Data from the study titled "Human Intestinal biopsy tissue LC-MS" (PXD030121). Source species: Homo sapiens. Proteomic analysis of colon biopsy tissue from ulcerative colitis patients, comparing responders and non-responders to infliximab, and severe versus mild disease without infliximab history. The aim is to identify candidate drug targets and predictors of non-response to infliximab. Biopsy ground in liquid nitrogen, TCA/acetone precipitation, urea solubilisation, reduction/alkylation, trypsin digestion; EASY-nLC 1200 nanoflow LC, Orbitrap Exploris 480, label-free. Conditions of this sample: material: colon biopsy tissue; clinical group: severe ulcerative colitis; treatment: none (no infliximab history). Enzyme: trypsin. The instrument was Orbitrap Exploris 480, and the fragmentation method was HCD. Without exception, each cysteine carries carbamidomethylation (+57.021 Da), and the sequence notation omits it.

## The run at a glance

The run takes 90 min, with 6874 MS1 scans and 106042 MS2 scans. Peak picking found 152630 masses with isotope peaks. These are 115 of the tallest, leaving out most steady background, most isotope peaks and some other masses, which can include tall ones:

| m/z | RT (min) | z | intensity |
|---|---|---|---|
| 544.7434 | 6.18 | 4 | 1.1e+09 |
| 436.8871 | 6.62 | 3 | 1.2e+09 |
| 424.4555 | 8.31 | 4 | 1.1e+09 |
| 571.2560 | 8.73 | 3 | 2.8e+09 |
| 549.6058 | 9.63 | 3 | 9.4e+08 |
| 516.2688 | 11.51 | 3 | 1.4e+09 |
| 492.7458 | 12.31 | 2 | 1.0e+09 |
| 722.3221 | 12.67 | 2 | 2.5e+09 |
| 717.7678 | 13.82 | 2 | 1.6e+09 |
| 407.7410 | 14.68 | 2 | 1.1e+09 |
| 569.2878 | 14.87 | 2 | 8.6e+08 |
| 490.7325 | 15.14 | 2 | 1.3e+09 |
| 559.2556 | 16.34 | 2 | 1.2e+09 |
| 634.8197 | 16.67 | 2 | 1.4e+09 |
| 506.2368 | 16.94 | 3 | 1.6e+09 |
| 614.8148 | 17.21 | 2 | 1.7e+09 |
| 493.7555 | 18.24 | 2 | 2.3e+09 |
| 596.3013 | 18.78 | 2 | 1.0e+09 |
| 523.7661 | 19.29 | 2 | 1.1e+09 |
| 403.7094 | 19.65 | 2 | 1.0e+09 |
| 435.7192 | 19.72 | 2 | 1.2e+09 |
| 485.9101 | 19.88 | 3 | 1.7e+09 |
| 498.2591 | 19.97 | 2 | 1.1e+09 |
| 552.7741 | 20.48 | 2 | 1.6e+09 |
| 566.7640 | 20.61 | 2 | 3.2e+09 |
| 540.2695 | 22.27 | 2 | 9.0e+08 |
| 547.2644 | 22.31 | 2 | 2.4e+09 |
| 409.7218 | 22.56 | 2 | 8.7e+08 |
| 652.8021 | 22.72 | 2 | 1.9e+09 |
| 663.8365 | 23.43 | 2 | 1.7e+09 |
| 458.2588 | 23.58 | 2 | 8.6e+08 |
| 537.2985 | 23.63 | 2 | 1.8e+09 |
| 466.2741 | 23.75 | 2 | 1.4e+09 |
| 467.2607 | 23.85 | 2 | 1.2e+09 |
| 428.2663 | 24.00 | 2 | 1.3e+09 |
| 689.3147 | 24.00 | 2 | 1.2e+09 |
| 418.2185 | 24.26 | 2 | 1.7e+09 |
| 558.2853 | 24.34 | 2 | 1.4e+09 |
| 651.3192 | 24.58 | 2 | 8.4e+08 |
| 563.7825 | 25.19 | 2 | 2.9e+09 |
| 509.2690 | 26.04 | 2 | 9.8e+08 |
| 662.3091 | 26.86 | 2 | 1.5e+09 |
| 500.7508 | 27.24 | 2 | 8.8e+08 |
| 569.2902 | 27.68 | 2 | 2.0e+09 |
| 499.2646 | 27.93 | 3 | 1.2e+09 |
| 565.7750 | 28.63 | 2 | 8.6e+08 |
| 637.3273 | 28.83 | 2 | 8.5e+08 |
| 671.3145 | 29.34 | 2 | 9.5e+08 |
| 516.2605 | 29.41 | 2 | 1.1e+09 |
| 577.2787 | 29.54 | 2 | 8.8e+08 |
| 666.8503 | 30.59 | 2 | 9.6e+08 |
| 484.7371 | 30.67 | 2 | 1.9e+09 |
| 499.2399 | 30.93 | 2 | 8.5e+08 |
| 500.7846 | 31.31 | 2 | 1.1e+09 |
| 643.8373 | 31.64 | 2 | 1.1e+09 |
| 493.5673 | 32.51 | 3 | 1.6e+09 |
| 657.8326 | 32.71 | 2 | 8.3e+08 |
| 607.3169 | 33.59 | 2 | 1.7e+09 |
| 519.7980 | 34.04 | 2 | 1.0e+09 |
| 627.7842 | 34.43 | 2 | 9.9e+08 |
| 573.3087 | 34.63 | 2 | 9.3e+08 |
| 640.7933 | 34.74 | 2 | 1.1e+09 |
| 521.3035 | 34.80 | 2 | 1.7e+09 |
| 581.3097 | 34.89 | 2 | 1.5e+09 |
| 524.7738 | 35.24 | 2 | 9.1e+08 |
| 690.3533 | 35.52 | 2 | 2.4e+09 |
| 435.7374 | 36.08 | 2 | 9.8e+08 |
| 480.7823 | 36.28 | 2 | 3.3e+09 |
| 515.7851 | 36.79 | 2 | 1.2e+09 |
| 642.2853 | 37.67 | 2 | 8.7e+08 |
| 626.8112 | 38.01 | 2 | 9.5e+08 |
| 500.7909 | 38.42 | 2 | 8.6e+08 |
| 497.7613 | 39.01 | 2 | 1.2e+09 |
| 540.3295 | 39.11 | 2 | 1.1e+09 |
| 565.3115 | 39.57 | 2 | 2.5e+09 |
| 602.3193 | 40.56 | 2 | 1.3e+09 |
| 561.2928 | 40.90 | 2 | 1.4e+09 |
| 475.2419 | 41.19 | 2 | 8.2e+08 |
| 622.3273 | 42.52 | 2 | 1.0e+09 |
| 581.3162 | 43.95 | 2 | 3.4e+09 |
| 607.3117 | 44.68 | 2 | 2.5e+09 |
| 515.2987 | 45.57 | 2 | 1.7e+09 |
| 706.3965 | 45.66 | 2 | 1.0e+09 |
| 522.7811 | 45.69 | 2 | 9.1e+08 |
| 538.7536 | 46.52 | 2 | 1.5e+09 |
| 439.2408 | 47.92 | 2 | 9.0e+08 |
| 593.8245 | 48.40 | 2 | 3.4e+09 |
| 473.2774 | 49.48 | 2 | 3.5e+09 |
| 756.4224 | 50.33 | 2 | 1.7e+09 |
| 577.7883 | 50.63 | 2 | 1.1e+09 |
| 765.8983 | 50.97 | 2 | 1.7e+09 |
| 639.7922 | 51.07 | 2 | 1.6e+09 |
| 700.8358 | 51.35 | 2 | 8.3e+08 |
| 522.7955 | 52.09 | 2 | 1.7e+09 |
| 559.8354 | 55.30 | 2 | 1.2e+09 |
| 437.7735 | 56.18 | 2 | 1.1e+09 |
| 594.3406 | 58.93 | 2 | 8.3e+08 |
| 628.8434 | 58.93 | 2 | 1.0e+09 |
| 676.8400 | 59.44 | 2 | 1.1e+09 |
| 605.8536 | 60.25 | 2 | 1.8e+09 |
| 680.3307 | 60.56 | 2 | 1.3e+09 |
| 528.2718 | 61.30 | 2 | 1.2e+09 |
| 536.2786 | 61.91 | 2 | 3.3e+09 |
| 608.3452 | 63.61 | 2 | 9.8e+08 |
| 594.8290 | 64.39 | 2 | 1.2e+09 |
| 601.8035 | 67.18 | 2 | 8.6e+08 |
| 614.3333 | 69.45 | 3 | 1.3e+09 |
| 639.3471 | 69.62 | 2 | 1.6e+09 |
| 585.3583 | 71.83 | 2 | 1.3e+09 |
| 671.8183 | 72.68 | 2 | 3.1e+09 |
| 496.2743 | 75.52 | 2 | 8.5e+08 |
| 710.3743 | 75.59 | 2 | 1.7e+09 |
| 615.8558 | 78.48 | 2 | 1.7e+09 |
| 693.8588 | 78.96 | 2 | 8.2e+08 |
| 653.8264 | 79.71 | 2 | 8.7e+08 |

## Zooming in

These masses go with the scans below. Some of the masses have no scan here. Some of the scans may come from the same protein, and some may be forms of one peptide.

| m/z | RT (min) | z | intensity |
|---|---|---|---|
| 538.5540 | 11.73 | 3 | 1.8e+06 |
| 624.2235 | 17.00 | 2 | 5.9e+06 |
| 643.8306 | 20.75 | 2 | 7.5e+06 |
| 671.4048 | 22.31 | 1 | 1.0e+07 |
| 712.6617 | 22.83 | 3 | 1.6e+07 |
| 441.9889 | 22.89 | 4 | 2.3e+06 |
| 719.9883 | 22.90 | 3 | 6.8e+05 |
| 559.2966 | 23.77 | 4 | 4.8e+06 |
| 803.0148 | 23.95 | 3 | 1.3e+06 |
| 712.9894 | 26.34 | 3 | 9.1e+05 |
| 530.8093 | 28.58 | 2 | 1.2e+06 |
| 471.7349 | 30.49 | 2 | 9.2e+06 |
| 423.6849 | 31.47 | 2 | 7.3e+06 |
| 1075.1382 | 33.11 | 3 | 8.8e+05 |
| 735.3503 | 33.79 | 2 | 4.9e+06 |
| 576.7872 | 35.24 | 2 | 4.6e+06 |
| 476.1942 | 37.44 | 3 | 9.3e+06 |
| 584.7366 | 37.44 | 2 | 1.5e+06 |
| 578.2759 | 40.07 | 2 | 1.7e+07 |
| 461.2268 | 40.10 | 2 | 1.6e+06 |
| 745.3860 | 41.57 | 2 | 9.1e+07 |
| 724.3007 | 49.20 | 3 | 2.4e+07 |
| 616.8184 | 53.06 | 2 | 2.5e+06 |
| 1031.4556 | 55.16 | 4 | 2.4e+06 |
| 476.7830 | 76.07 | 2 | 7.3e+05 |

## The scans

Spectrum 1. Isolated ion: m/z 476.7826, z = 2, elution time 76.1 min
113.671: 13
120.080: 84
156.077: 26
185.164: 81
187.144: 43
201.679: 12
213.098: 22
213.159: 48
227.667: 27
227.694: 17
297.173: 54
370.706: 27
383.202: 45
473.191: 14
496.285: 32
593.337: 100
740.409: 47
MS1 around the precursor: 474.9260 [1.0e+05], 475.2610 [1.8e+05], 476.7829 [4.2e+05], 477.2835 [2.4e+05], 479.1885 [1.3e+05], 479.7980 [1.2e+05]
Potential peptides:
* VLFPLGLGH	99%
Interpreted peaks:
113.671: 13 [?]
120.080: 84 [imm. F]
156.077: 26 [y1]
185.164: 81 [a2]
187.144: 43 [?]
201.679: 12 [?]
213.098: 22 [y2]
213.159: 48 [b2]
227.667: 27 [?]
227.694: 17 [?]
297.173: 54 [y6++]
370.706: 27 [y7++]
383.202: 45 [y4]
473.191: 14 [?]
496.285: 32 [y5]
593.337: 100 [y6]
740.409: 47 [y7]

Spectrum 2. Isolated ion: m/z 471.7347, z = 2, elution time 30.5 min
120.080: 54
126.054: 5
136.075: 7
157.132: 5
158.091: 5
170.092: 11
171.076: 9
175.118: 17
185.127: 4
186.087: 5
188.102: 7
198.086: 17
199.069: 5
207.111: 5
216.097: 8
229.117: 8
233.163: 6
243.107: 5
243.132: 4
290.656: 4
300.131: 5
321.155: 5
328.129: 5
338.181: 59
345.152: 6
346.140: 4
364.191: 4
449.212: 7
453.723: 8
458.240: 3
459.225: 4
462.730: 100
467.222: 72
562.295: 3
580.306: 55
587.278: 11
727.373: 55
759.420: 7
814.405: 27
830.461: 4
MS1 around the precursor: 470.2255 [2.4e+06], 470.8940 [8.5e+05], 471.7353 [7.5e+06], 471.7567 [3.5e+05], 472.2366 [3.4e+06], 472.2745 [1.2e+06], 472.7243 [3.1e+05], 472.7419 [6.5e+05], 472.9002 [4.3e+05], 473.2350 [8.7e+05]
Potential peptides:
* QSFLEYR	99%
Interpreted peaks:
120.080: 54 [imm. F]
126.054: 5 [?]
136.075: 7 [imm. Y]
157.132: 5 [?]
158.091: 5 [y1-NH3]
170.092: 11 [?]
171.076: 9 [?]
175.118: 17 [y1]
185.127: 4 [?]
186.087: 5 [?]
188.102: 7 [a2]
198.086: 17 [b2-H2O]
199.069: 5 [b2-NH3]
207.111: 5 [?]
216.097: 8 [b2]
229.117: 8 [?]
233.163: 6 [?]
243.107: 5 [?]
243.132: 4 [internal LE]
290.656: 4 [y4++]
300.131: 5 [?]
321.155: 5 [y2-NH3]
328.129: 5 [?]
338.181: 59 [y2]
345.152: 6 [b3-H2O]
346.140: 4 [b3-NH3]
364.191: 4 [y5++]
449.212: 7 [y3-H2O]
453.723: 8 [?]
458.240: 3 [b4-H2O]
459.225: 4 [b4-NH3]
462.730: 100 [parent-H2O++]
467.222: 72 [y3]
562.295: 3 [y4-H2O]
580.306: 55 [y4]
587.278: 11 [b5-H2O]
727.373: 55 [y5]
759.420: 7 [?]
814.405: 27 [y6]
830.461: 4 [?]

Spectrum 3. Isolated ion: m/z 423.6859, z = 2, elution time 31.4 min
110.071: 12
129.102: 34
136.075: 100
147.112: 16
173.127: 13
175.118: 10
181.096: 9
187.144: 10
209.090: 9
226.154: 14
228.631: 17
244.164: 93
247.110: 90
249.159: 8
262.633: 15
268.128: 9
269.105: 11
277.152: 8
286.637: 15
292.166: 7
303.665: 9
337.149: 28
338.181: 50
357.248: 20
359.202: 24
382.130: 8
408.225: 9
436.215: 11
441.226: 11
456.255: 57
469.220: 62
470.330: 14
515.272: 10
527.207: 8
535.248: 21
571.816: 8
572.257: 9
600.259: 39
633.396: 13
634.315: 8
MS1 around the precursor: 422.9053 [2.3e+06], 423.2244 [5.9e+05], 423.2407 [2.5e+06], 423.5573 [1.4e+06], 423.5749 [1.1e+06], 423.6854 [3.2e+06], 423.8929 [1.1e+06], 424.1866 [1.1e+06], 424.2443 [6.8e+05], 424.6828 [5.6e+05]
Potential peptides:
* TVHMMPM	70%
Interpreted peaks:
110.071: 12 [imm. H]
129.102: 34 [?]
136.075: 100 [?]
147.112: 16 [?]
173.127: 13 [a2]
175.118: 10 [?]
181.096: 9 [?]
187.144: 10 [?]
209.090: 9 [?]
226.154: 14 [?]
228.631: 17 [?]
244.164: 93 [?]
247.110: 90 [y2]
249.159: 8 [?]
262.633: 15 [?]
268.128: 9 [?]
269.105: 11 [?]
277.152: 8 [?]
286.637: 15 [?]
292.166: 7 [?]
303.665: 9 [?]
337.149: 28 [?]
338.181: 50 [b3]
357.248: 20 [?]
359.202: 24 [?]
382.130: 8 [?]
408.225: 9 [?]
436.215: 11 [?]
441.226: 11 [a4]
456.255: 57 [?]
469.220: 62 [b4]
470.330: 14 [?]
515.272: 10 [?]
527.207: 8 [?]
535.248: 21 [?]
571.816: 8 [?]
572.257: 9 [?]
600.259: 39 [b5]
633.396: 13 [?]
634.315: 8 [?]

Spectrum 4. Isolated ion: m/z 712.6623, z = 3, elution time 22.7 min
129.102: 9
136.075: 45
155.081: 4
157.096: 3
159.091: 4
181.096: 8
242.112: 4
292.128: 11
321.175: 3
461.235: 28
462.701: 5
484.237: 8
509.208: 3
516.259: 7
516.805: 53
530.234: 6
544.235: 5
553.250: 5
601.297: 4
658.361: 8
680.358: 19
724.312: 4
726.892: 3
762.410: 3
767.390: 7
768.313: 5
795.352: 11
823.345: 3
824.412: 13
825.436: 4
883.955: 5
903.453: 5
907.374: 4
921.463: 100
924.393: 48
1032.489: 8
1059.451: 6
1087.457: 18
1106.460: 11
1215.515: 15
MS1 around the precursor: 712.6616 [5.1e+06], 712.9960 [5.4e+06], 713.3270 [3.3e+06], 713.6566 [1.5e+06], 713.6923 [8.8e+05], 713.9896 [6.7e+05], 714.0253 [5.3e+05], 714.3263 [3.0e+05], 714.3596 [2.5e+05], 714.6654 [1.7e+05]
Potential peptides:
* GVCVHGNAEYQPGSPVYSSK	99%
Interpreted peaks:
129.102: 9 [a2]
136.075: 45 [imm. Y]
155.081: 4 [internal PG]
157.096: 3 [b2]
159.091: 4 [?]
181.096: 8 [?]
242.112: 4 [internal PGS]
292.128: 11 [internal YQ]
321.175: 3 [y3]
461.235: 28 [y9++]
462.701: 5 [b9++]
484.237: 8 [y4]
509.208: 3 [?]
516.259: 7 [y10-H2O++]
516.805: 53 [?]
530.234: 6 [?]
544.235: 5 [b10++]
553.250: 5 [b5]
601.297: 4 [internal PGSPVY]
658.361: 8 [?]
680.358: 19 [y6]
724.312: 4 [b7]
726.892: 3 [?]
762.410: 3 [?]
767.390: 7 [y7]
768.313: 5 [?]
795.352: 11 [b8]
823.345: 3 [?]
824.412: 13 [y8]
825.436: 4 [?]
883.955: 5 [?]
903.453: 5 [y9-H2O]
907.374: 4 [b9-NH3]
921.463: 100 [y9]
924.393: 48 [b9]
1032.489: 8 [y10-NH3]
1059.451: 6 [?]
1087.457: 18 [b10]
1106.460: 11 [?]
1215.515: 15 [b11]

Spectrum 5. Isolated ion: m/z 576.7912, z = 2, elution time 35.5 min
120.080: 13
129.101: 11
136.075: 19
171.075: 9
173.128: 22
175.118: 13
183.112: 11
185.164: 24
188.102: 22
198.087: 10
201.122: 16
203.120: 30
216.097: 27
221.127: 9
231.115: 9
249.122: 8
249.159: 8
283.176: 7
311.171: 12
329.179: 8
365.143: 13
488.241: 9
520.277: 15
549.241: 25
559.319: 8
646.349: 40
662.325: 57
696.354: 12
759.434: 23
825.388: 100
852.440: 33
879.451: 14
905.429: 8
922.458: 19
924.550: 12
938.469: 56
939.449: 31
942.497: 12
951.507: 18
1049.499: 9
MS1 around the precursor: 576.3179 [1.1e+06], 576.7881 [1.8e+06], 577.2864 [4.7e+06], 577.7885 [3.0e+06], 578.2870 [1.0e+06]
Potential peptides: unknown

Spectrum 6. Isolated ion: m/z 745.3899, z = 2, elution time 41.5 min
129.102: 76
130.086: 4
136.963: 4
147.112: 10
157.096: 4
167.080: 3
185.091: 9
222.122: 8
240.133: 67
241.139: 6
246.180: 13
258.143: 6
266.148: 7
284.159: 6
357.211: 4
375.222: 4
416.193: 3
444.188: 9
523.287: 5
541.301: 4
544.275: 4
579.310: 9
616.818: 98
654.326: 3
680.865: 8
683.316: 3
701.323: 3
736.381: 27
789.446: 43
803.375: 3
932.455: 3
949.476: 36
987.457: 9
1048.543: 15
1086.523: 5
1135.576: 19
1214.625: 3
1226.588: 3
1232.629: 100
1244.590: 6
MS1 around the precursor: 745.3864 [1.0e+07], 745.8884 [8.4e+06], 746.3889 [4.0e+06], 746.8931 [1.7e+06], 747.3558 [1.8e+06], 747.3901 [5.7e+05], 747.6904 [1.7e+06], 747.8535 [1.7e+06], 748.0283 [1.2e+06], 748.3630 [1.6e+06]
Potential peptides:
* EKPSVCPLGFEVK	99%
Interpreted peaks:
129.102: 76 [y1-H2O]
130.086: 4 [y1-NH3]
136.963: 4 [?]
147.112: 10 [y1]
157.096: 4 [internal PS-CO]
167.080: 3 [internal PS-H2O]
185.091: 9 [internal PS]
222.122: 8 [?]
240.133: 67 [b2-H2O]
241.139: 6 [b2-H2O iso1]
246.180: 13 [y2]
258.143: 6 [b2]
266.148: 7 [internal PSV-H2O]
284.159: 6 [internal PSV]
357.211: 4 [y3-H2O]
375.222: 4 [y3]
416.193: 3 [?]
444.188: 9 [internal PSVC]
523.287: 5 [b5-H2O]
541.301: 4 [?]
544.275: 4 [internal PLGFE]
579.310: 9 [y5]
616.818: 98 [y11++]
654.326: 3 [internal PSVCPL]
680.865: 8 [y12++]
683.316: 3 [b6-H2O]
701.323: 3 [b6]
736.381: 27 [parent-H2O++]
789.446: 43 [y7]
803.375: 3 [?]
932.455: 3 [y8-NH3]
949.476: 36 [y8]
987.457: 9 [?]
1048.543: 15 [y9]
1086.523: 5 [?]
1135.576: 19 [y10]
1214.625: 3 [y11-H2O]
1226.588: 3 [b11-H2O]
1232.629: 100 [y11]
1244.590: 6 [b11]

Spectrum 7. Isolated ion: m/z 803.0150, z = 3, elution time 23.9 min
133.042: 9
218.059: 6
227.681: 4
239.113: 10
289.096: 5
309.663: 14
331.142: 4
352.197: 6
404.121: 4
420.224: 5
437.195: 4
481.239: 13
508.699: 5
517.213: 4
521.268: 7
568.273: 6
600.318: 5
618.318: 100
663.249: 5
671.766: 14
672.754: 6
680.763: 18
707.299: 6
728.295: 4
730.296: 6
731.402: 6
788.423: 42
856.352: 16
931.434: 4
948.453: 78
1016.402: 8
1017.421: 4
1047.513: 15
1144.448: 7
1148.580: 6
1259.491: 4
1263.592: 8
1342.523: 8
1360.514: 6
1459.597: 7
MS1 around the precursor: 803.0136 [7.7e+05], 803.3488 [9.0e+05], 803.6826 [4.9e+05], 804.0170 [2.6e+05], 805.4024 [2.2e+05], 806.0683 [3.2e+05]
Potential peptides:
* THIESCQCQDTVCGLPTGTSR	99%
Interpreted peaks:
133.042: 9 [imm. C(cam)]
218.059: 6 [internal CG]
227.681: 4 [?]
239.113: 10 [b2]
289.096: 5 [internal CQ]
309.663: 14 [y6++]
331.142: 4 [internal CGL]
352.197: 6 [b3]
404.121: 4 [internal CQD]
420.224: 5 [y4]
437.195: 4 [?]
481.239: 13 [b4]
508.699: 5 [b8++]
517.213: 4 [?]
521.268: 7 [y5]
568.273: 6 [b5]
600.318: 5 [y6-H2O]
618.318: 100 [y6]
663.249: 5 [?]
671.766: 14 [b11-H2O++]
672.754: 6 [?]
680.763: 18 [b11++]
707.299: 6 [?]
728.295: 4 [b6]
730.296: 6 [b12++]
731.402: 6 [y7]
788.423: 42 [y8]
856.352: 16 [b7]
931.434: 4 [y9-NH3]
948.453: 78 [y9]
1016.402: 8 [b8]
1017.421: 4 [?]
1047.513: 15 [y10]
1144.448: 7 [b9]
1148.580: 6 [y11]
1259.491: 4 [b10]
1263.592: 8 [y12]
1342.523: 8 [b11-H2O]
1360.514: 6 [b11]
1459.597: 7 [b12]

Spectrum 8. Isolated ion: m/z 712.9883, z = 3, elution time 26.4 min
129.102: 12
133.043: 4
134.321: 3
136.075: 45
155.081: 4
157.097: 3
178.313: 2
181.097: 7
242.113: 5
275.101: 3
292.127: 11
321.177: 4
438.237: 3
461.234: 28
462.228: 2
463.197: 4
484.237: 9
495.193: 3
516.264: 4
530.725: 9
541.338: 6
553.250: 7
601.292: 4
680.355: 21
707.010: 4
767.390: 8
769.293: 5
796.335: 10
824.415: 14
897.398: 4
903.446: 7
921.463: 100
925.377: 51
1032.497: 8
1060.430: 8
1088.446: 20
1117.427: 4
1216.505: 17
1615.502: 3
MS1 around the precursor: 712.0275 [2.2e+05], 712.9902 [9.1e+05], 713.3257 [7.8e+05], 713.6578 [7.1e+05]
Compared with scan 4, this peptide measures about 0.98 Da heavier. Shared peaks include that scan's b5, y3, y4, y6, y7, y8, y9 and y9++. Moved by the same mass, divided by the ion's charge: that scan's b8 to 796.335, b9 to 925.377, b9++ to 463.197, b10 to 1088.446, b11 to 1216.505.
Potential peptides:
* GVCVHGN[Deamidated]AEYQPGSPVYSSK	95%
Interpreted peaks:
129.102: 12 [a2]
133.043: 4 [imm. C(cam)]
134.321: 3 [?]
136.075: 45 [imm. Y]
155.081: 4 [internal PG]
157.097: 3 [b2]
178.313: 2 [?]
181.097: 7 [?]
242.113: 5 [internal PGS]
275.101: 3 [?]
292.127: 11 [internal YQ]
321.177: 4 [y3]
438.237: 3 [?]
461.234: 28 [y9++]
462.228: 2 [?]
463.197: 4 [b9++]
484.237: 9 [y4]
495.193: 3 [?]
516.264: 4 [y10-H2O++]
530.725: 9 [?]
541.338: 6 [?]
553.250: 7 [b5]
601.292: 4 [internal PGSPVY]
680.355: 21 [y6]
707.010: 4 [?]
767.390: 8 [y7]
769.293: 5 [?]
796.335: 10 [b8]
824.415: 14 [y8]
897.398: 4 [?]
903.446: 7 [y9-H2O]
921.463: 100 [y9]
925.377: 51 [b9]
1032.497: 8 [y10-NH3]
1060.430: 8 [?]
1088.446: 20 [b10]
1117.427: 4 [?]
1216.505: 17 [b11]
1615.502: 3 [?]

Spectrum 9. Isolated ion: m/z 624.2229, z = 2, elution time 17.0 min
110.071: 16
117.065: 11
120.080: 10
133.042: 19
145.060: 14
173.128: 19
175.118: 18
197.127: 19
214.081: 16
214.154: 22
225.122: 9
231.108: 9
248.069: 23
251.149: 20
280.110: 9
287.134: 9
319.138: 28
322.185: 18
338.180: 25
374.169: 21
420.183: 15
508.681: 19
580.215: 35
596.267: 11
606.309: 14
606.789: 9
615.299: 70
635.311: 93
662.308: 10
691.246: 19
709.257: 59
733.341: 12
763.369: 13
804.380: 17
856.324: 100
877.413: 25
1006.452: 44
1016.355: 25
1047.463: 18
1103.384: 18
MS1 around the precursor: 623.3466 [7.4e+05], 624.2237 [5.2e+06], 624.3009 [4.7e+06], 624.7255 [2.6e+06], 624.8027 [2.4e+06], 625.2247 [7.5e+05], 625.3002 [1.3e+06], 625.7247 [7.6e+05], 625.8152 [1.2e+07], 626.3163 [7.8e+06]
Potential peptides:
* GSSCFECTHY	99%
Interpreted peaks:
110.071: 16 [imm. H]
117.065: 11 [a2]
120.080: 10 [imm. F]
133.042: 19 [imm. C(cam)]
145.060: 14 [b2]
173.128: 19 [?]
175.118: 18 [?]
197.127: 19 [?]
214.081: 16 [b3-H2O]
214.154: 22 [?]
225.122: 9 [?]
231.108: 9 [?]
248.069: 23 [internal SC]
251.149: 20 [?]
280.110: 9 [?]
287.134: 9 [?]
319.138: 28 [y2]
322.185: 18 [?]
338.180: 25 [?]
374.169: 21 [?]
420.183: 15 [y3]
508.681: 19 [y7++]
580.215: 35 [y4]
596.267: 11 [?]
606.309: 14 [?]
606.789: 9 [?]
615.299: 70 [?]
635.311: 93 [?]
662.308: 10 [?]
691.246: 19 [y5-H2O]
709.257: 59 [y5]
733.341: 12 [?]
763.369: 13 [?]
804.380: 17 [?]
856.324: 100 [y6]
877.413: 25 [?]
1006.452: 44 [?]
1016.355: 25 [y7]
1047.463: 18 [?]
1103.384: 18 [y8]

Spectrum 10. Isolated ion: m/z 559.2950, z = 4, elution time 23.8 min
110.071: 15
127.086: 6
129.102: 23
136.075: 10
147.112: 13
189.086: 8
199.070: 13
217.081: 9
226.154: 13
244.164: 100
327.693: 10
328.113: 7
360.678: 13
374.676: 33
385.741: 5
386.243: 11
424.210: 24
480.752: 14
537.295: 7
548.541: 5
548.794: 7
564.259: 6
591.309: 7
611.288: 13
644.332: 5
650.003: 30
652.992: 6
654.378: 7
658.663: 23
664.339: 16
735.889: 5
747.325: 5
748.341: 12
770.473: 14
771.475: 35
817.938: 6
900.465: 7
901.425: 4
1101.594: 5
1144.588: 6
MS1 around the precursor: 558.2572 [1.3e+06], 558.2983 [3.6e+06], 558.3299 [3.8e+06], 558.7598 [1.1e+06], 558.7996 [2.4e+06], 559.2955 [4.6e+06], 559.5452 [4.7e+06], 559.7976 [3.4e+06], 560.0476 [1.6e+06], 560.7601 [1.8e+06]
Potential peptides:
* RPDNQHVILKPGDFK[Carbamyl]SDPK	40%
Interpreted peaks:
110.071: 15 [imm. H]
127.086: 6 [?]
129.102: 23 [y1-H2O]
136.075: 10 [?]
147.112: 13 [y1]
189.086: 8 [?]
199.070: 13 [?]
217.081: 9 [?]
226.154: 13 [y2-H2O]
244.164: 100 [y2]
327.693: 10 [?]
328.113: 7 [?]
360.678: 13 [?]
374.676: 33 [b6++]
385.741: 5 [?]
386.243: 11 [?]
424.210: 24 [b7++]
480.752: 14 [b8++]
537.295: 7 [b9++]
548.541: 5 [?]
548.794: 7 [?]
564.259: 6 [?]
591.309: 7 [?]
611.288: 13 [b5]
644.332: 5 [?]
650.003: 30 [?]
652.992: 6 [?]
654.378: 7 [?]
658.663: 23 [?]
664.339: 16 [b17+++]
735.889: 5 [b13++]
747.325: 5 [?]
748.341: 12 [b6]
770.473: 14 [?]
771.475: 35 [?]
817.938: 6 [?]
900.465: 7 [?]
901.425: 4 [?]
1101.594: 5 [?]
1144.588: 6 [?]

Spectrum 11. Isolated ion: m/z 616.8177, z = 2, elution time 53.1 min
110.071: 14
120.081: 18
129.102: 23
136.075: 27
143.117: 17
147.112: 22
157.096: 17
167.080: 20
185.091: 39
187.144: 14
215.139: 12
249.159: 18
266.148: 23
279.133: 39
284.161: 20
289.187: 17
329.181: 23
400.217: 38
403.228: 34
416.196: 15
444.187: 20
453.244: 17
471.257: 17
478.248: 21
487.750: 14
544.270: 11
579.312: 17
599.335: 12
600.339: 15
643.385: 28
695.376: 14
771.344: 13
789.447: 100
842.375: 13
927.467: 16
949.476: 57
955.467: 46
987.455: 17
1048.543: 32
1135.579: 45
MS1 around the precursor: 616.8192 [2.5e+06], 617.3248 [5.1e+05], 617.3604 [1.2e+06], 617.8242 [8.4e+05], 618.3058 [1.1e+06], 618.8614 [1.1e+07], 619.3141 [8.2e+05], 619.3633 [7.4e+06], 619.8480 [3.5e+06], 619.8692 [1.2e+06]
Relative to scan 6, the neutral mass is about 257.14 Da lighter. Recurring here: scan 6's y1, y5, y7, y8, y9 and y10. Shifted by that mass: scan 6's b6 to 444.187 (b4 here), b11 to 987.455 (b9 here).
Potential peptides:
* PSVCPLGFEVK	99%
Interpreted peaks:
110.071: 14 [?]
120.081: 18 [imm. F]
129.102: 23 [y1-H2O]
136.075: 27 [?]
143.117: 17 [?]
147.112: 22 [y1]
157.096: 17 [a2]
167.080: 20 [b2-H2O]
185.091: 39 [b2]
187.144: 14 [?]
215.139: 12 [?]
249.159: 18 [?]
266.148: 23 [b3-H2O]
279.133: 39 [?]
284.161: 20 [b3]
289.187: 17 [?]
329.181: 23 [?]
400.217: 38 [?]
403.228: 34 [?]
416.196: 15 [a4]
444.187: 20 [b4]
453.244: 17 [?]
471.257: 17 [?]
478.248: 21 [?]
487.750: 14 [?]
544.270: 11 [?]
579.312: 17 [y5]
599.335: 12 [?]
600.339: 15 [?]
643.385: 28 [?]
695.376: 14 [?]
771.344: 13 [?]
789.447: 100 [y7]
842.375: 13 [?]
927.467: 16 [?]
949.476: 57 [y8]
955.467: 46 [?]
987.455: 17 [b9]
1048.543: 32 [y9]
1135.579: 45 [y10]

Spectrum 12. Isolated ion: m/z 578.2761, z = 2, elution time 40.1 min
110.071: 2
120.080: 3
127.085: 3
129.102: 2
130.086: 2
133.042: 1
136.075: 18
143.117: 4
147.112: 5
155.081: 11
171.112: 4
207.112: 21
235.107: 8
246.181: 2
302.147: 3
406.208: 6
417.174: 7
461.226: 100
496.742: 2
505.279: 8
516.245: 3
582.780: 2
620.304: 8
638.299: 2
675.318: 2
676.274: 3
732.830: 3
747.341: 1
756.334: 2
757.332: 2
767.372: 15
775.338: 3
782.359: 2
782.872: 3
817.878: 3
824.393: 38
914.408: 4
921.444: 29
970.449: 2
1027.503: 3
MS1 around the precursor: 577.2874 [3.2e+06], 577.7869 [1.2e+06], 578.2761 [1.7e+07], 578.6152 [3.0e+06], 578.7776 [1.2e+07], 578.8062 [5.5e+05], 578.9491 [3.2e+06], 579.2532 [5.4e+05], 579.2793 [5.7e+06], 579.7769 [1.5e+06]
Potential peptides:
* YAPGFDVCVK	99%
Interpreted peaks:
110.071: 2 [?]
120.080: 3 [imm. F]
127.085: 3 [internal PG-CO]
129.102: 2 [y1-H2O]
130.086: 2 [y1-NH3]
133.042: 1 [imm. C(cam)]
136.075: 18 [imm. Y]
143.117: 4 [?]
147.112: 5 [y1]
155.081: 11 [internal PG]
171.112: 4 [?]
207.112: 21 [a2]
235.107: 8 [b2]
246.181: 2 [y2]
302.147: 3 [internal PGF]
406.208: 6 [y3]
417.174: 7 [internal PGFD]
461.226: 100 [y8++]
496.742: 2 [y9++]
505.279: 8 [y4]
516.245: 3 [internal PGFDV]
582.780: 2 [?]
620.304: 8 [y5]
638.299: 2 [?]
675.318: 2 [?]
676.274: 3 [internal PGFDVC]
732.830: 3 [?]
747.341: 1 [?]
756.334: 2 [?]
757.332: 2 [?]
767.372: 15 [y6]
775.338: 3 [?]
782.359: 2 [?]
782.872: 3 [?]
817.878: 3 [?]
824.393: 38 [y7]
914.408: 4 [?]
921.444: 29 [y8]
970.449: 2 [?]
1027.503: 3 [?]

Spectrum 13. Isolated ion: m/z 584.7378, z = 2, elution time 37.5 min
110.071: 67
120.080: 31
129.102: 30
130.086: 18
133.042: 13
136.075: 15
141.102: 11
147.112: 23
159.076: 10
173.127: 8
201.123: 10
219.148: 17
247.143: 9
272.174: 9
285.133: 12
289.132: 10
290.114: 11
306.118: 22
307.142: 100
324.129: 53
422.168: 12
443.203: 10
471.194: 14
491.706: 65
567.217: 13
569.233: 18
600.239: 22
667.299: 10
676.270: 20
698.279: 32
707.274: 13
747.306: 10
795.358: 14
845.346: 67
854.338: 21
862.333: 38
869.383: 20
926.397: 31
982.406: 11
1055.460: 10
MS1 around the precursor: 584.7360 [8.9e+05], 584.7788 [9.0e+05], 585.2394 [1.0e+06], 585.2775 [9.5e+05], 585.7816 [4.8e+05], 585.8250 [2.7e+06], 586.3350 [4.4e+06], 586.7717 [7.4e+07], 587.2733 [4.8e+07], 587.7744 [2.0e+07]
Potential peptides:
* GEHFEFDCK	99%
Interpreted peaks:
110.071: 67 [imm. H]
120.080: 31 [imm. F]
129.102: 30 [y1-H2O]
130.086: 18 [y1-NH3]
133.042: 13 [imm. C(cam)]
136.075: 15 [?]
141.102: 11 [?]
147.112: 23 [y1]
159.076: 10 [a2]
173.127: 8 [?]
201.123: 10 [?]
219.148: 17 [?]
247.143: 9 [?]
272.174: 9 [?]
285.133: 12 [internal HF]
289.132: 10 [y2-H2O]
290.114: 11 [y2-NH3]
306.118: 22 [b3-H2O]
307.142: 100 [y2]
324.129: 53 [b3]
422.168: 12 [y3]
443.203: 10 [a4]
471.194: 14 [b4]
491.706: 65 [y7++]
567.217: 13 [?]
569.233: 18 [y4]
600.239: 22 [b5]
667.299: 10 [?]
676.270: 20 [?]
698.279: 32 [y5]
707.274: 13 [?]
747.306: 10 [b6]
795.358: 14 [?]
845.346: 67 [y6]
854.338: 21 [?]
862.333: 38 [b7]
869.383: 20 [?]
926.397: 31 [?]
982.406: 11 [y7]
1055.460: 10 [?]

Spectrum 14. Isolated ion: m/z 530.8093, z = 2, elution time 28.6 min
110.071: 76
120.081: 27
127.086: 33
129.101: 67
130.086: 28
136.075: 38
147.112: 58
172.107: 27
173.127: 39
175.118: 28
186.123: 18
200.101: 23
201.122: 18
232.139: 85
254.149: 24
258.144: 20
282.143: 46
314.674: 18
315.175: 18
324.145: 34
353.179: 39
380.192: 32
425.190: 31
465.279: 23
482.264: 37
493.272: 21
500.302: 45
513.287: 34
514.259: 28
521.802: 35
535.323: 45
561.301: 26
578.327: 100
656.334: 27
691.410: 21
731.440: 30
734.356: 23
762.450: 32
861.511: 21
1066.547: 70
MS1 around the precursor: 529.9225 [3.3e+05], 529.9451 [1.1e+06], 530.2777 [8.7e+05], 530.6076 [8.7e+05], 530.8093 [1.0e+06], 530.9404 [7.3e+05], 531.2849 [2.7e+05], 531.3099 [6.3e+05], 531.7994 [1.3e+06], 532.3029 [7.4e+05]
Potential peptides:
* QAVALPYK[Carbamyl]K	90%
Interpreted peaks:
110.071: 76 [?]
120.081: 27 [?]
127.086: 33 [?]
129.101: 67 [y1-H2O]
130.086: 28 [y1-NH3]
136.075: 38 [imm. Y]
147.112: 58 [y1]
172.107: 27 [a2]
173.127: 39 [?]
175.118: 28 [?]
186.123: 18 [?]
200.101: 23 [b2]
201.122: 18 [?]
232.139: 85 [?]
254.149: 24 [?]
258.144: 20 [?]
282.143: 46 [b3-NH3]
314.674: 18 [?]
315.175: 18 [?]
324.145: 34 [?]
353.179: 39 [b4-NH3]
380.192: 32 [?]
425.190: 31 [?]
465.279: 23 [b5-H2O]
482.264: 37 [?]
493.272: 21 [?]
500.302: 45 [?]
513.287: 34 [?]
514.259: 28 [?]
521.802: 35 [parent-H2O++]
535.323: 45 [?]
561.301: 26 [y4-NH3]
578.327: 100 [y4]
656.334: 27 [?]
691.410: 21 [y5]
731.440: 30 [?]
734.356: 23 [?]
762.450: 32 [y6]
861.511: 21 [y7]
1066.547: 70 [?]

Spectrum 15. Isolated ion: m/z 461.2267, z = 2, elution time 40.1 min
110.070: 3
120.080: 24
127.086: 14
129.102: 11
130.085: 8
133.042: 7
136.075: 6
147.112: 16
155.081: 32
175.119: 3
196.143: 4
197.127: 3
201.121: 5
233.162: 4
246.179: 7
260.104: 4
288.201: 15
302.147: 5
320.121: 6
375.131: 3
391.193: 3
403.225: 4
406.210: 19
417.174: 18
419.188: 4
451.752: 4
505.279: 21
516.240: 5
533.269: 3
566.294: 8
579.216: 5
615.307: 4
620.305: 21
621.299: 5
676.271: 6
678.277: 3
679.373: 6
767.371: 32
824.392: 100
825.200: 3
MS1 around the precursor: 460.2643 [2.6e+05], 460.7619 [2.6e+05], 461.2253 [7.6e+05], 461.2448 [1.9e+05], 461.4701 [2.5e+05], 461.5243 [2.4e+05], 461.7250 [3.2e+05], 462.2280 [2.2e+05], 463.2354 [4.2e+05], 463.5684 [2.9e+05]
Compared with scan 12, this peptide measures about 234.10 Da lighter. The two peak together, so the shorter may have broken off the longer in the ion source. Recurring here: that scan's y1, y2, y3, y4, y5, y6 and y7.
Potential peptides:
* PGFDVCVK	99%
Interpreted peaks:
110.070: 3 [?]
120.080: 24 [imm. F]
127.086: 14 [a2]
129.102: 11 [y1-H2O]
130.085: 8 [y1-NH3]
133.042: 7 [imm. C(cam)]
136.075: 6 [?]
147.112: 16 [y1]
155.081: 32 [b2]
175.119: 3 [?]
196.143: 4 [?]
197.127: 3 [?]
201.121: 5 [?]
233.162: 4 [?]
246.179: 7 [y2]
260.104: 4 [internal VC]
288.201: 15 [?]
302.147: 5 [b3]
320.121: 6 [internal GFD]
375.131: 3 [internal DVC]
391.193: 3 [?]
403.225: 4 [?]
406.210: 19 [y3]
417.174: 18 [b4]
419.188: 4 [internal GFDV]
451.752: 4 [?]
505.279: 21 [y4]
516.240: 5 [b5]
533.269: 3 [?]
566.294: 8 [?]
579.216: 5 [?]
615.307: 4 [?]
620.305: 21 [y5]
621.299: 5 [?]
676.271: 6 [b6]
678.277: 3 [?]
679.373: 6 [?]
767.371: 32 [y6]
824.392: 100 [y7]
825.200: 3 [?]

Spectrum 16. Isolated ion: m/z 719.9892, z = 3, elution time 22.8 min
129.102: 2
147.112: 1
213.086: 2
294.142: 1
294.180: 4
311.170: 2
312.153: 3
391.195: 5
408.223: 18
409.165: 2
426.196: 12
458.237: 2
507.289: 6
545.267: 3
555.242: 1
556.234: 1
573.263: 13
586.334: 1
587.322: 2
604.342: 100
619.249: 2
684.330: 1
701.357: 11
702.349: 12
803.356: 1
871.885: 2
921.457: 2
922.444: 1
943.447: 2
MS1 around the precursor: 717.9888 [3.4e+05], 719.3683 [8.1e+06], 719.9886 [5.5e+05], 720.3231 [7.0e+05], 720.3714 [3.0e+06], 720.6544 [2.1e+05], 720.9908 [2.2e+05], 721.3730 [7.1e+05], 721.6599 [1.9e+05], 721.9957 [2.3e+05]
Potential peptides:
* GVCVHGNAEYQPGSPVYSSK plus a sodium ion in place of a proton (+21.982 Da), site not determined	40%
Interpreted peaks:
129.102: 2 [a2]
147.112: 1 [y1]
213.086: 2 [?]
294.142: 1 [?]
294.180: 4 [?]
311.170: 2 [?]
312.153: 3 [?]
391.195: 5 [?]
408.223: 18 [?]
409.165: 2 [?]
426.196: 12 [?]
458.237: 2 [?]
507.289: 6 [?]
545.267: 3 [?]
555.242: 1 [?]
556.234: 1 [?]
573.263: 13 [?]
586.334: 1 [?]
587.322: 2 [?]
604.342: 100 [?]
619.249: 2 [b11++]
684.330: 1 [?]
701.357: 11 [?]
702.349: 12 [?]
803.356: 1 [y15++]
871.885: 2 [y16++]
921.457: 2 [y9]
922.444: 1 [?]
943.447: 2 [?]

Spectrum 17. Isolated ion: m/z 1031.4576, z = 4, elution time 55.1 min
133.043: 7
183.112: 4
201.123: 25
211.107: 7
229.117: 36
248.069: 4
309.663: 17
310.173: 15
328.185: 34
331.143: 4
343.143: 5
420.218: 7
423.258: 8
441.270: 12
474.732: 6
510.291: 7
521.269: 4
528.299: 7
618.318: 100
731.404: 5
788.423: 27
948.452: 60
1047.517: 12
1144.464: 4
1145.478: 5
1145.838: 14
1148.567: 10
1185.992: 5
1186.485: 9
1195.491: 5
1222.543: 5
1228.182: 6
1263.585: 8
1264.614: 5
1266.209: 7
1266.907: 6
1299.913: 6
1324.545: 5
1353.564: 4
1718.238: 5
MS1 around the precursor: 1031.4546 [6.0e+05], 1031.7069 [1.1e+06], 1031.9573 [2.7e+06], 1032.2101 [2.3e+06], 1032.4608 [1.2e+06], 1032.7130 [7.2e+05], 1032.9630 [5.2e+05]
Compared with scan 7, the neutral mass is about 1715.78 Da heavier. Recurring here: scan 7's y6, y6++, y7, y8, y9, y10, y11 and y12.
Potential peptides:
* EVVLSCPN[Deamidated]GGSLTHTYTHIESCQCQDTVCGLPTGTSR	70%
Interpreted peaks:
133.043: 7 [imm. C(cam)]
183.112: 4 [?]
201.123: 25 [a2]
211.107: 7 [b2-H2O]
229.117: 36 [b2]
248.069: 4 [internal SC]
309.663: 17 [y6++]
310.173: 15 [b3-H2O]
328.185: 34 [b3]
331.143: 4 [internal CGL]
343.143: 5 [?]
420.218: 7 [y4]
423.258: 8 [b4-H2O]
441.270: 12 [b4]
474.732: 6 [y9++]
510.291: 7 [b5-H2O]
521.269: 4 [y5]
528.299: 7 [b5]
618.318: 100 [y6]
731.404: 5 [y7]
788.423: 27 [y8]
948.452: 60 [y9]
1047.517: 12 [y10]
1144.464: 4 [?]
1145.478: 5 [?]
1145.838: 14 [y31+++]
1148.567: 10 [y11]
1185.992: 5 [?]
1186.485: 9 [?]
1195.491: 5 [y21-NH3++]
1222.543: 5 [b22++]
1228.182: 6 [y33+++]
1263.585: 8 [y12]
1264.614: 5 [?]
1266.209: 7 [?]
1266.907: 6 [?]
1299.913: 6 [?]
1324.545: 5 [?]
1353.564: 4 [?]
1718.238: 5 [y31++]

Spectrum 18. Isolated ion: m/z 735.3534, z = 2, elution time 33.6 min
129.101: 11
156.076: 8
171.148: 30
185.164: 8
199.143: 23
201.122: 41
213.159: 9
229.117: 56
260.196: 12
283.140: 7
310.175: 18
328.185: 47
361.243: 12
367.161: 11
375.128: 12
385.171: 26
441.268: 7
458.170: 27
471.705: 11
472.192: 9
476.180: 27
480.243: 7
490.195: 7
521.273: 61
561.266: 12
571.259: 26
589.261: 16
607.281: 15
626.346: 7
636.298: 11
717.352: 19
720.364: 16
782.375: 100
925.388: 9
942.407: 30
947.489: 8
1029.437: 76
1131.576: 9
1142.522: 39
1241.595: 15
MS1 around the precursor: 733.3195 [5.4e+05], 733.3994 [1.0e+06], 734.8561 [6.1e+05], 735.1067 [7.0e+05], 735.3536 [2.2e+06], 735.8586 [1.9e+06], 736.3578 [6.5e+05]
Potential peptides:
* EVVLSCPNGGSLTH	90%
Interpreted peaks:
129.101: 11 [?]
156.076: 8 [y1]
171.148: 30 [internal VV-CO]
185.164: 8 [internal VL-CO]
199.143: 23 [internal VV]
201.122: 41 [a2]
213.159: 9 [internal VL]
229.117: 56 [b2]
260.196: 12 [?]
283.140: 7 [?]
310.175: 18 [b3-H2O]
328.185: 47 [b3]
361.243: 12 [?]
367.161: 11 [?]
375.128: 12 [?]
385.171: 26 [?]
441.268: 7 [b4]
458.170: 27 [?]
471.705: 11 [y9++]
472.192: 9 [?]
476.180: 27 [?]
480.243: 7 [?]
490.195: 7 [?]
521.273: 61 [?]
561.266: 12 [?]
571.259: 26 [?]
589.261: 16 [?]
607.281: 15 [?]
626.346: 7 [?]
636.298: 11 [?]
717.352: 19 [?]
720.364: 16 [?]
782.375: 100 [y8]
925.388: 9 [?]
942.407: 30 [y9]
947.489: 8 [?]
1029.437: 76 [y10]
1131.576: 9 [?]
1142.522: 39 [y11]
1241.595: 15 [y12]

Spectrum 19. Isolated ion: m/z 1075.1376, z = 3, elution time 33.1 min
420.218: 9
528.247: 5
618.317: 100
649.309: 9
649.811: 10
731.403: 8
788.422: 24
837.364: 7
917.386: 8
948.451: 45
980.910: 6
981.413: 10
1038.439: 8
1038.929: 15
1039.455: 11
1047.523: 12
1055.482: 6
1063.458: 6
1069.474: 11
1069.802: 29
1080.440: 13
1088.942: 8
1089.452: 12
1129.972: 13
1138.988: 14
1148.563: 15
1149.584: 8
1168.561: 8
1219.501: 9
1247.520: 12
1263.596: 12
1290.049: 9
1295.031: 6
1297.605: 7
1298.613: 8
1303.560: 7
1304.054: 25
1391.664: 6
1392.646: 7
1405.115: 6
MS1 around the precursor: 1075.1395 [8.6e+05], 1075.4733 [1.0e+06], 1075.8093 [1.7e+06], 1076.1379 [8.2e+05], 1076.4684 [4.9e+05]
Against scan 7, this peptide measures about 816.37 Da heavier. The peaks in common include that scan's y4, y6, y7, y8, y9, y10, y11 and y12. Moved by the same mass, divided by the ion's charge: that scan's b2 to 1055.482 (b10 here), b3 to 1168.561 (b11 here), b4 to 1297.605 (b12 here), b11++ to 1088.942 (b19++ here).
Potential peptides:
* GGSLTHTYTHIESCQCQDTVCGLPTGTSR	90%
Interpreted peaks:
420.218: 9 [y4]
528.247: 5 [b10++]
618.317: 100 [y6]
649.309: 9 [b12++]
649.811: 10 [b12++ iso1]
731.403: 8 [y7]
788.422: 24 [y8]
837.364: 7 [?]
917.386: 8 [?]
948.451: 45 [y9]
980.910: 6 [b17++]
981.413: 10 [b17++ iso1]
1038.439: 8 [b18++]
1038.929: 15 [?]
1039.455: 11 [?]
1047.523: 12 [y10]
1055.482: 6 [b10]
1063.458: 6 [?]
1069.474: 11 [parent-NH3+++]
1069.802: 29 [parent-NH3+++ iso1]
1080.440: 13 [b19-NH3++]
1088.942: 8 [b19++]
1089.452: 12 [b19++ iso1]
1129.972: 13 [b20-NH3++]
1138.988: 14 [?]
1148.563: 15 [y11]
1149.584: 8 [?]
1168.561: 8 [b11]
1219.501: 9 [?]
1247.520: 12 [?]
1263.596: 12 [y12]
1290.049: 9 [?]
1295.031: 6 [b23-NH3++]
1297.605: 7 [b12]
1298.613: 8 [b12 iso1]
1303.560: 7 [b23++]
1304.054: 25 [?]
1391.664: 6 [y13]
1392.646: 7 [?]
1405.115: 6 [?]

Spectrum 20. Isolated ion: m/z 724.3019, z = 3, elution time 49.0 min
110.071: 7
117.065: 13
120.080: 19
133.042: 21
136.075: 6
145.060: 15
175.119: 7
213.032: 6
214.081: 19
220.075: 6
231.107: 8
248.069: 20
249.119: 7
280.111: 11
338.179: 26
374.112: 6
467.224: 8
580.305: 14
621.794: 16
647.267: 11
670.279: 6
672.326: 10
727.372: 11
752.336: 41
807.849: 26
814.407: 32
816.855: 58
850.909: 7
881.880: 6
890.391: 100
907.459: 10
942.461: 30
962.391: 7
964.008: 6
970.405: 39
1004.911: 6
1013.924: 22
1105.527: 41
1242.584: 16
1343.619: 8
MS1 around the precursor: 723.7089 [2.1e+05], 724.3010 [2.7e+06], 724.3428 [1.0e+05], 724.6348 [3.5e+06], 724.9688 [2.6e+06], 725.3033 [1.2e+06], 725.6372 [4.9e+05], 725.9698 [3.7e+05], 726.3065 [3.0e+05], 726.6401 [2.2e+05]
Against scan 9, this peptide measures about 923.45 Da heavier. Recurring here: scan 9's b2. Moved by the same mass, divided by the ion's charge: that scan's y2 to 1242.584 (y9 here), y3 to 1343.619 (y10 here), y7++ to 970.405 (y14++ here).
Potential peptides:
* GSSCFECTHYQSFLEYR	99%
Interpreted peaks:
110.071: 7 [imm. H]
117.065: 13 [a2]
120.080: 19 [imm. F]
133.042: 21 [imm. C(cam)]
136.075: 6 [imm. Y]
145.060: 15 [b2]
175.119: 7 [y1]
213.032: 6 [?]
214.081: 19 [b3-H2O]
220.075: 6 [internal SC-CO]
231.107: 8 [?]
248.069: 20 [internal SC]
249.119: 7 [?]
280.111: 11 [?]
338.179: 26 [y2]
374.112: 6 [b4-H2O]
467.224: 8 [y3]
580.305: 14 [y4]
621.794: 16 [y9++]
647.267: 11 [?]
670.279: 6 [?]
672.326: 10 [y10++]
727.372: 11 [y5]
752.336: 41 [y11++]
807.849: 26 [y12-H2O++]
814.407: 32 [y6]
816.855: 58 [y12++]
850.909: 7 [?]
881.880: 6 [y13-NH3++]
890.391: 100 [y13++]
907.459: 10 [?]
942.461: 30 [y7]
962.391: 7 [?]
964.008: 6 [?]
970.405: 39 [y14++]
1004.911: 6 [y15-H2O++]
1013.924: 22 [y15++]
1105.527: 41 [y8]
1242.584: 16 [y9]
1343.619: 8 [y10]

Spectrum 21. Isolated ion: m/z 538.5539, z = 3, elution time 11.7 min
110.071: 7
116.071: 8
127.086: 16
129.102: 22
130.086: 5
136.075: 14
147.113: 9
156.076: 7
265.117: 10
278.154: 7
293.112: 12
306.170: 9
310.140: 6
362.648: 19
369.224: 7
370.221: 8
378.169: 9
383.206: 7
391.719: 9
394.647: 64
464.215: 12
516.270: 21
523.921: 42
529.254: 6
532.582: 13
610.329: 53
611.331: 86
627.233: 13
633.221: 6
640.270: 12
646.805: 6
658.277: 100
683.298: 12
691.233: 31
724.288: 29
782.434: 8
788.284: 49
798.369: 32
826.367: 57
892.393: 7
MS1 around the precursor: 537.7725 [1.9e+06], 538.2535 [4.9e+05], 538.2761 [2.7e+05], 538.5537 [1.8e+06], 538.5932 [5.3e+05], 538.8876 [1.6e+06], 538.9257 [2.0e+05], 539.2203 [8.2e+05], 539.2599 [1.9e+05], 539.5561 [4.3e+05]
Potential peptides:
* ERDEAGPAPPCMM[Oxidation]H	40%
* ERDEAGPAPPCM[Oxidation]MH	35%
* ERDEAGPAPP[Oxidation]CMMH	10%
The doubt is over which residue is modified.
Interpreted peaks under the best match:
110.071: 7 [imm. H]
116.071: 8 [?]
127.086: 16 [?]
129.102: 22 [?]
130.086: 5 [?]
136.075: 14 [?]
147.113: 9 [?]
156.076: 7 [y1]
265.117: 10 [?]
278.154: 7 [?]
293.112: 12 [?]
306.170: 9 [?]
310.140: 6 [?]
362.648: 19 [y6-CH4SO++]
369.224: 7 [?]
370.221: 8 [?]
378.169: 9 [b7++]
383.206: 7 [?]
391.719: 9 [?]
394.647: 64 [y6++]
464.215: 12 [?]
516.270: 21 [?]
523.921: 42 [?]
529.254: 6 [?]
532.582: 13 [?]
610.329: 53 [?]
611.331: 86 [?]
627.233: 13 [y5-CH4SO]
633.221: 6 [internal PPCMM[Oxidation]]
640.270: 12 [b6-H2O]
646.805: 6 [?]
658.277: 100 [b6]
683.298: 12 [?]
691.233: 31 [y5]
724.288: 29 [y6-CH4SO]
782.434: 8 [?]
788.284: 49 [y6]
798.369: 32 [a8]
826.367: 57 [b8]
892.393: 7 [?]

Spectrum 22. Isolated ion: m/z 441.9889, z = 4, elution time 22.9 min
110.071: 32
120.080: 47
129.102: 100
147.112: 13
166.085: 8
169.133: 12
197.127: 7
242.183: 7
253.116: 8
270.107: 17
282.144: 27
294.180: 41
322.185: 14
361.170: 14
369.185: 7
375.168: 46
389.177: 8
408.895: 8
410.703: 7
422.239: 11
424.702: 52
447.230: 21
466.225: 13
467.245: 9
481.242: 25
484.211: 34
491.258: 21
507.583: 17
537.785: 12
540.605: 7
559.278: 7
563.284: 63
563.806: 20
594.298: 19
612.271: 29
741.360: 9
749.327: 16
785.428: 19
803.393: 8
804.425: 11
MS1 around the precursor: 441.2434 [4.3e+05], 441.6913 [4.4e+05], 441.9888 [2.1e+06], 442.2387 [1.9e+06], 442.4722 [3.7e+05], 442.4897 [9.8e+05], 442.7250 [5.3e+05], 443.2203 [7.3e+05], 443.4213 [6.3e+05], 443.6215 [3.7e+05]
Potential peptides:
* RPDN[Deamidated]QHVILKPGDFK	98%
Interpreted peaks:
110.071: 32 [imm. H]
120.080: 47 [imm. F]
129.102: 100 [y1-H2O]
147.112: 13 [y1]
166.085: 8 [?]
169.133: 12 [?]
197.127: 7 [?]
242.183: 7 [internal LK]
253.116: 8 [?]
270.107: 17 [internal PGD]
282.144: 27 [y5++]
294.180: 41 [y2]
322.185: 14 [?]
361.170: 14 [?]
369.185: 7 [b3]
375.168: 46 [b6++]
389.177: 8 [?]
408.895: 8 [?]
410.703: 7 [?]
422.239: 11 [?]
424.702: 52 [b7++]
447.230: 21 [?]
466.225: 13 [y4]
467.245: 9 [?]
481.242: 25 [b8++]
484.211: 34 [b4]
491.258: 21 [b13+++]
507.583: 17 [?]
537.785: 12 [b9++]
540.605: 7 [?]
559.278: 7 [?]
563.284: 63 [y5]
563.806: 20 [?]
594.298: 19 [?]
612.271: 29 [b5]
741.360: 9 [?]
749.327: 16 [b6]
785.428: 19 [?]
803.393: 8 [?]
804.425: 11 [?]

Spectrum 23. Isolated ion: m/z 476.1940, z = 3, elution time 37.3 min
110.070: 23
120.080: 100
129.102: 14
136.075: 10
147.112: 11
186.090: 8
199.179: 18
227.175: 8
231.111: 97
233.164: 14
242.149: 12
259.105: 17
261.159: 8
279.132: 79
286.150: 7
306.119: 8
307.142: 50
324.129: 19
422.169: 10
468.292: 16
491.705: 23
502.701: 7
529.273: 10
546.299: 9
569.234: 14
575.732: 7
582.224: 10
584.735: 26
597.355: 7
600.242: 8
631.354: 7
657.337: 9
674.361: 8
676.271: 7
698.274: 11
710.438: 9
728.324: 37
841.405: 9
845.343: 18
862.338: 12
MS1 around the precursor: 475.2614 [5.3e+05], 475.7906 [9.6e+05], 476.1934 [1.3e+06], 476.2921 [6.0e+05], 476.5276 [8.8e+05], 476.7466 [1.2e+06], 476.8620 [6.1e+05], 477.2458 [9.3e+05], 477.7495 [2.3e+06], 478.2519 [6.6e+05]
Relative to scan 13, the neutral mass is about 258.10 Da heavier. The two peak together, so the shorter may have broken off the longer in the ion source. The peaks in common include scan 13's y1, y2, y3, y4, y5, y6 and y7++. Shifted by that mass: scan 13's b3 to 582.224 (b5 here).
Potential peptides:
* E[Dehydrated]FGEHFEFDCK	50%
* EFGE[Dehydrated]HFEFDCK	40%
The doubt is over which residue is modified.
Interpreted peaks under the best match:
110.070: 23 [imm. H]
120.080: 100 [imm. F]
129.102: 14 [y1-H2O]
136.075: 10 [?]
147.112: 11 [y1]
186.090: 8 [?]
199.179: 18 [?]
227.175: 8 [?]
231.111: 97 [a2]
233.164: 14 [?]
242.149: 12 [?]
259.105: 17 [b2]
261.159: 8 [?]
279.132: 79 [?]
286.150: 7 [?]
306.119: 8 [internal GEH-H2O]
307.142: 50 [y2]
324.129: 19 [internal GEH]
422.169: 10 [y3]
468.292: 16 [?]
491.705: 23 [y7++]
502.701: 7 [?]
529.273: 10 [?]
546.299: 9 [?]
569.234: 14 [y4]
575.732: 7 [y9-H2O++]
582.224: 10 [b5]
584.735: 26 [y9++]
597.355: 7 [?]
600.242: 8 [?]
631.354: 7 [?]
657.337: 9 [?]
674.361: 8 [?]
676.271: 7 [?]
698.274: 11 [y5]
710.438: 9 [?]
728.324: 37 [?]
841.405: 9 [?]
845.343: 18 [y6]
862.338: 12 [?]

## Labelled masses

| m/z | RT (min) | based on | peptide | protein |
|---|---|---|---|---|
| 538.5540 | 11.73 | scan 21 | ERDEAGPAPPCMM[Oxidation]H (site uncertain) | TINAGL1 |
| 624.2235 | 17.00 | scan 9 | GSSCFECTHY | COMT |
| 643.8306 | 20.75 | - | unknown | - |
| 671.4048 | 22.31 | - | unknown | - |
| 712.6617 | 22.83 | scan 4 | GVCVHGNAEYQPGSPVYSSK | MUC2 |
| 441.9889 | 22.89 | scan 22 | RPDN[Deamidated]QHVILKPGDFK | MUC2 |
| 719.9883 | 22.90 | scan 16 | GVCVHGNAEYQPGSPVYSSK and a sodium ion in place of a proton (+21.982 Da), position not fixed by the fragments (only a guess) | MUC2, if the peptide is right |
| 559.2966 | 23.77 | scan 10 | RPDNQHVILKPGDFK[Carbamyl]SDPK (only a guess) | MUC2, if the peptide is right |
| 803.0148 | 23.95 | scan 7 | THIESCQCQDTVCGLPTGTSR | MUC2 |
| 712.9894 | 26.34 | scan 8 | GVCVHGN[Deamidated]AEYQPGSPVYSSK | MUC2 |
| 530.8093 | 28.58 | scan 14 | QAVALPYK[Carbamyl]K | MUC2 |
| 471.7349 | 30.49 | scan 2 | QSFLEYR | COMT |
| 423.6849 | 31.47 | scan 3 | TVHMMPM (uncertain) | MUC2, if the peptide is right |
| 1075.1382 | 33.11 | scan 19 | GGSLTHTYTHIESCQCQDTVCGLPTGTSR | MUC2 |
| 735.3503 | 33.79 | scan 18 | EVVLSCPNGGSLTH | MUC2 |
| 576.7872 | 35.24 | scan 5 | unknown | - |
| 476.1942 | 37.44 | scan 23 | E[Dehydrated]FGEHFEFDCK (site uncertain) | MUC2 |
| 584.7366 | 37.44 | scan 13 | GEHFEFDCK | MUC2 |
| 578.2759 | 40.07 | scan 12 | YAPGFDVCVK | MUC2 |
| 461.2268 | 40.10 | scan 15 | PGFDVCVK | MUC2 |
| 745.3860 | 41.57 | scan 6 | EKPSVCPLGFEVK | MUC2 |
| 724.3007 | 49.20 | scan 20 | GSSCFECTHYQSFLEYR | COMT |
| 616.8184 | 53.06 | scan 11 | PSVCPLGFEVK | MUC2 |
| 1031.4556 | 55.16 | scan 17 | EVVLSCPN[Deamidated]GGSLTHTYTHIESCQCQDTVCGLPTGTSR (uncertain) | MUC2, if the peptide is right |
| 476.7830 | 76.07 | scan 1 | VLFPLGLGH | COQ6 |

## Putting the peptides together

- Scans 2, 9 and 20: 3 peptides of Catechol O-methyltransferase (COMT, P21964). These scans cover residues 235-251 of its 271 residues.
- Scans 4, 6, 7, 8, 11, 12, 13, 14, 15, 18, 19, 22 and 23: 12 peptides of Mucin-2 (MUC2, Q02817). These scans cover residues 4677-4685, 4914-4923, 4936-4946, 5004-5016, 5034-5053, 5109-5123 and 5241-5277 of its 5289 residues. Scans 3, 10, 16 and 17 may belong here too.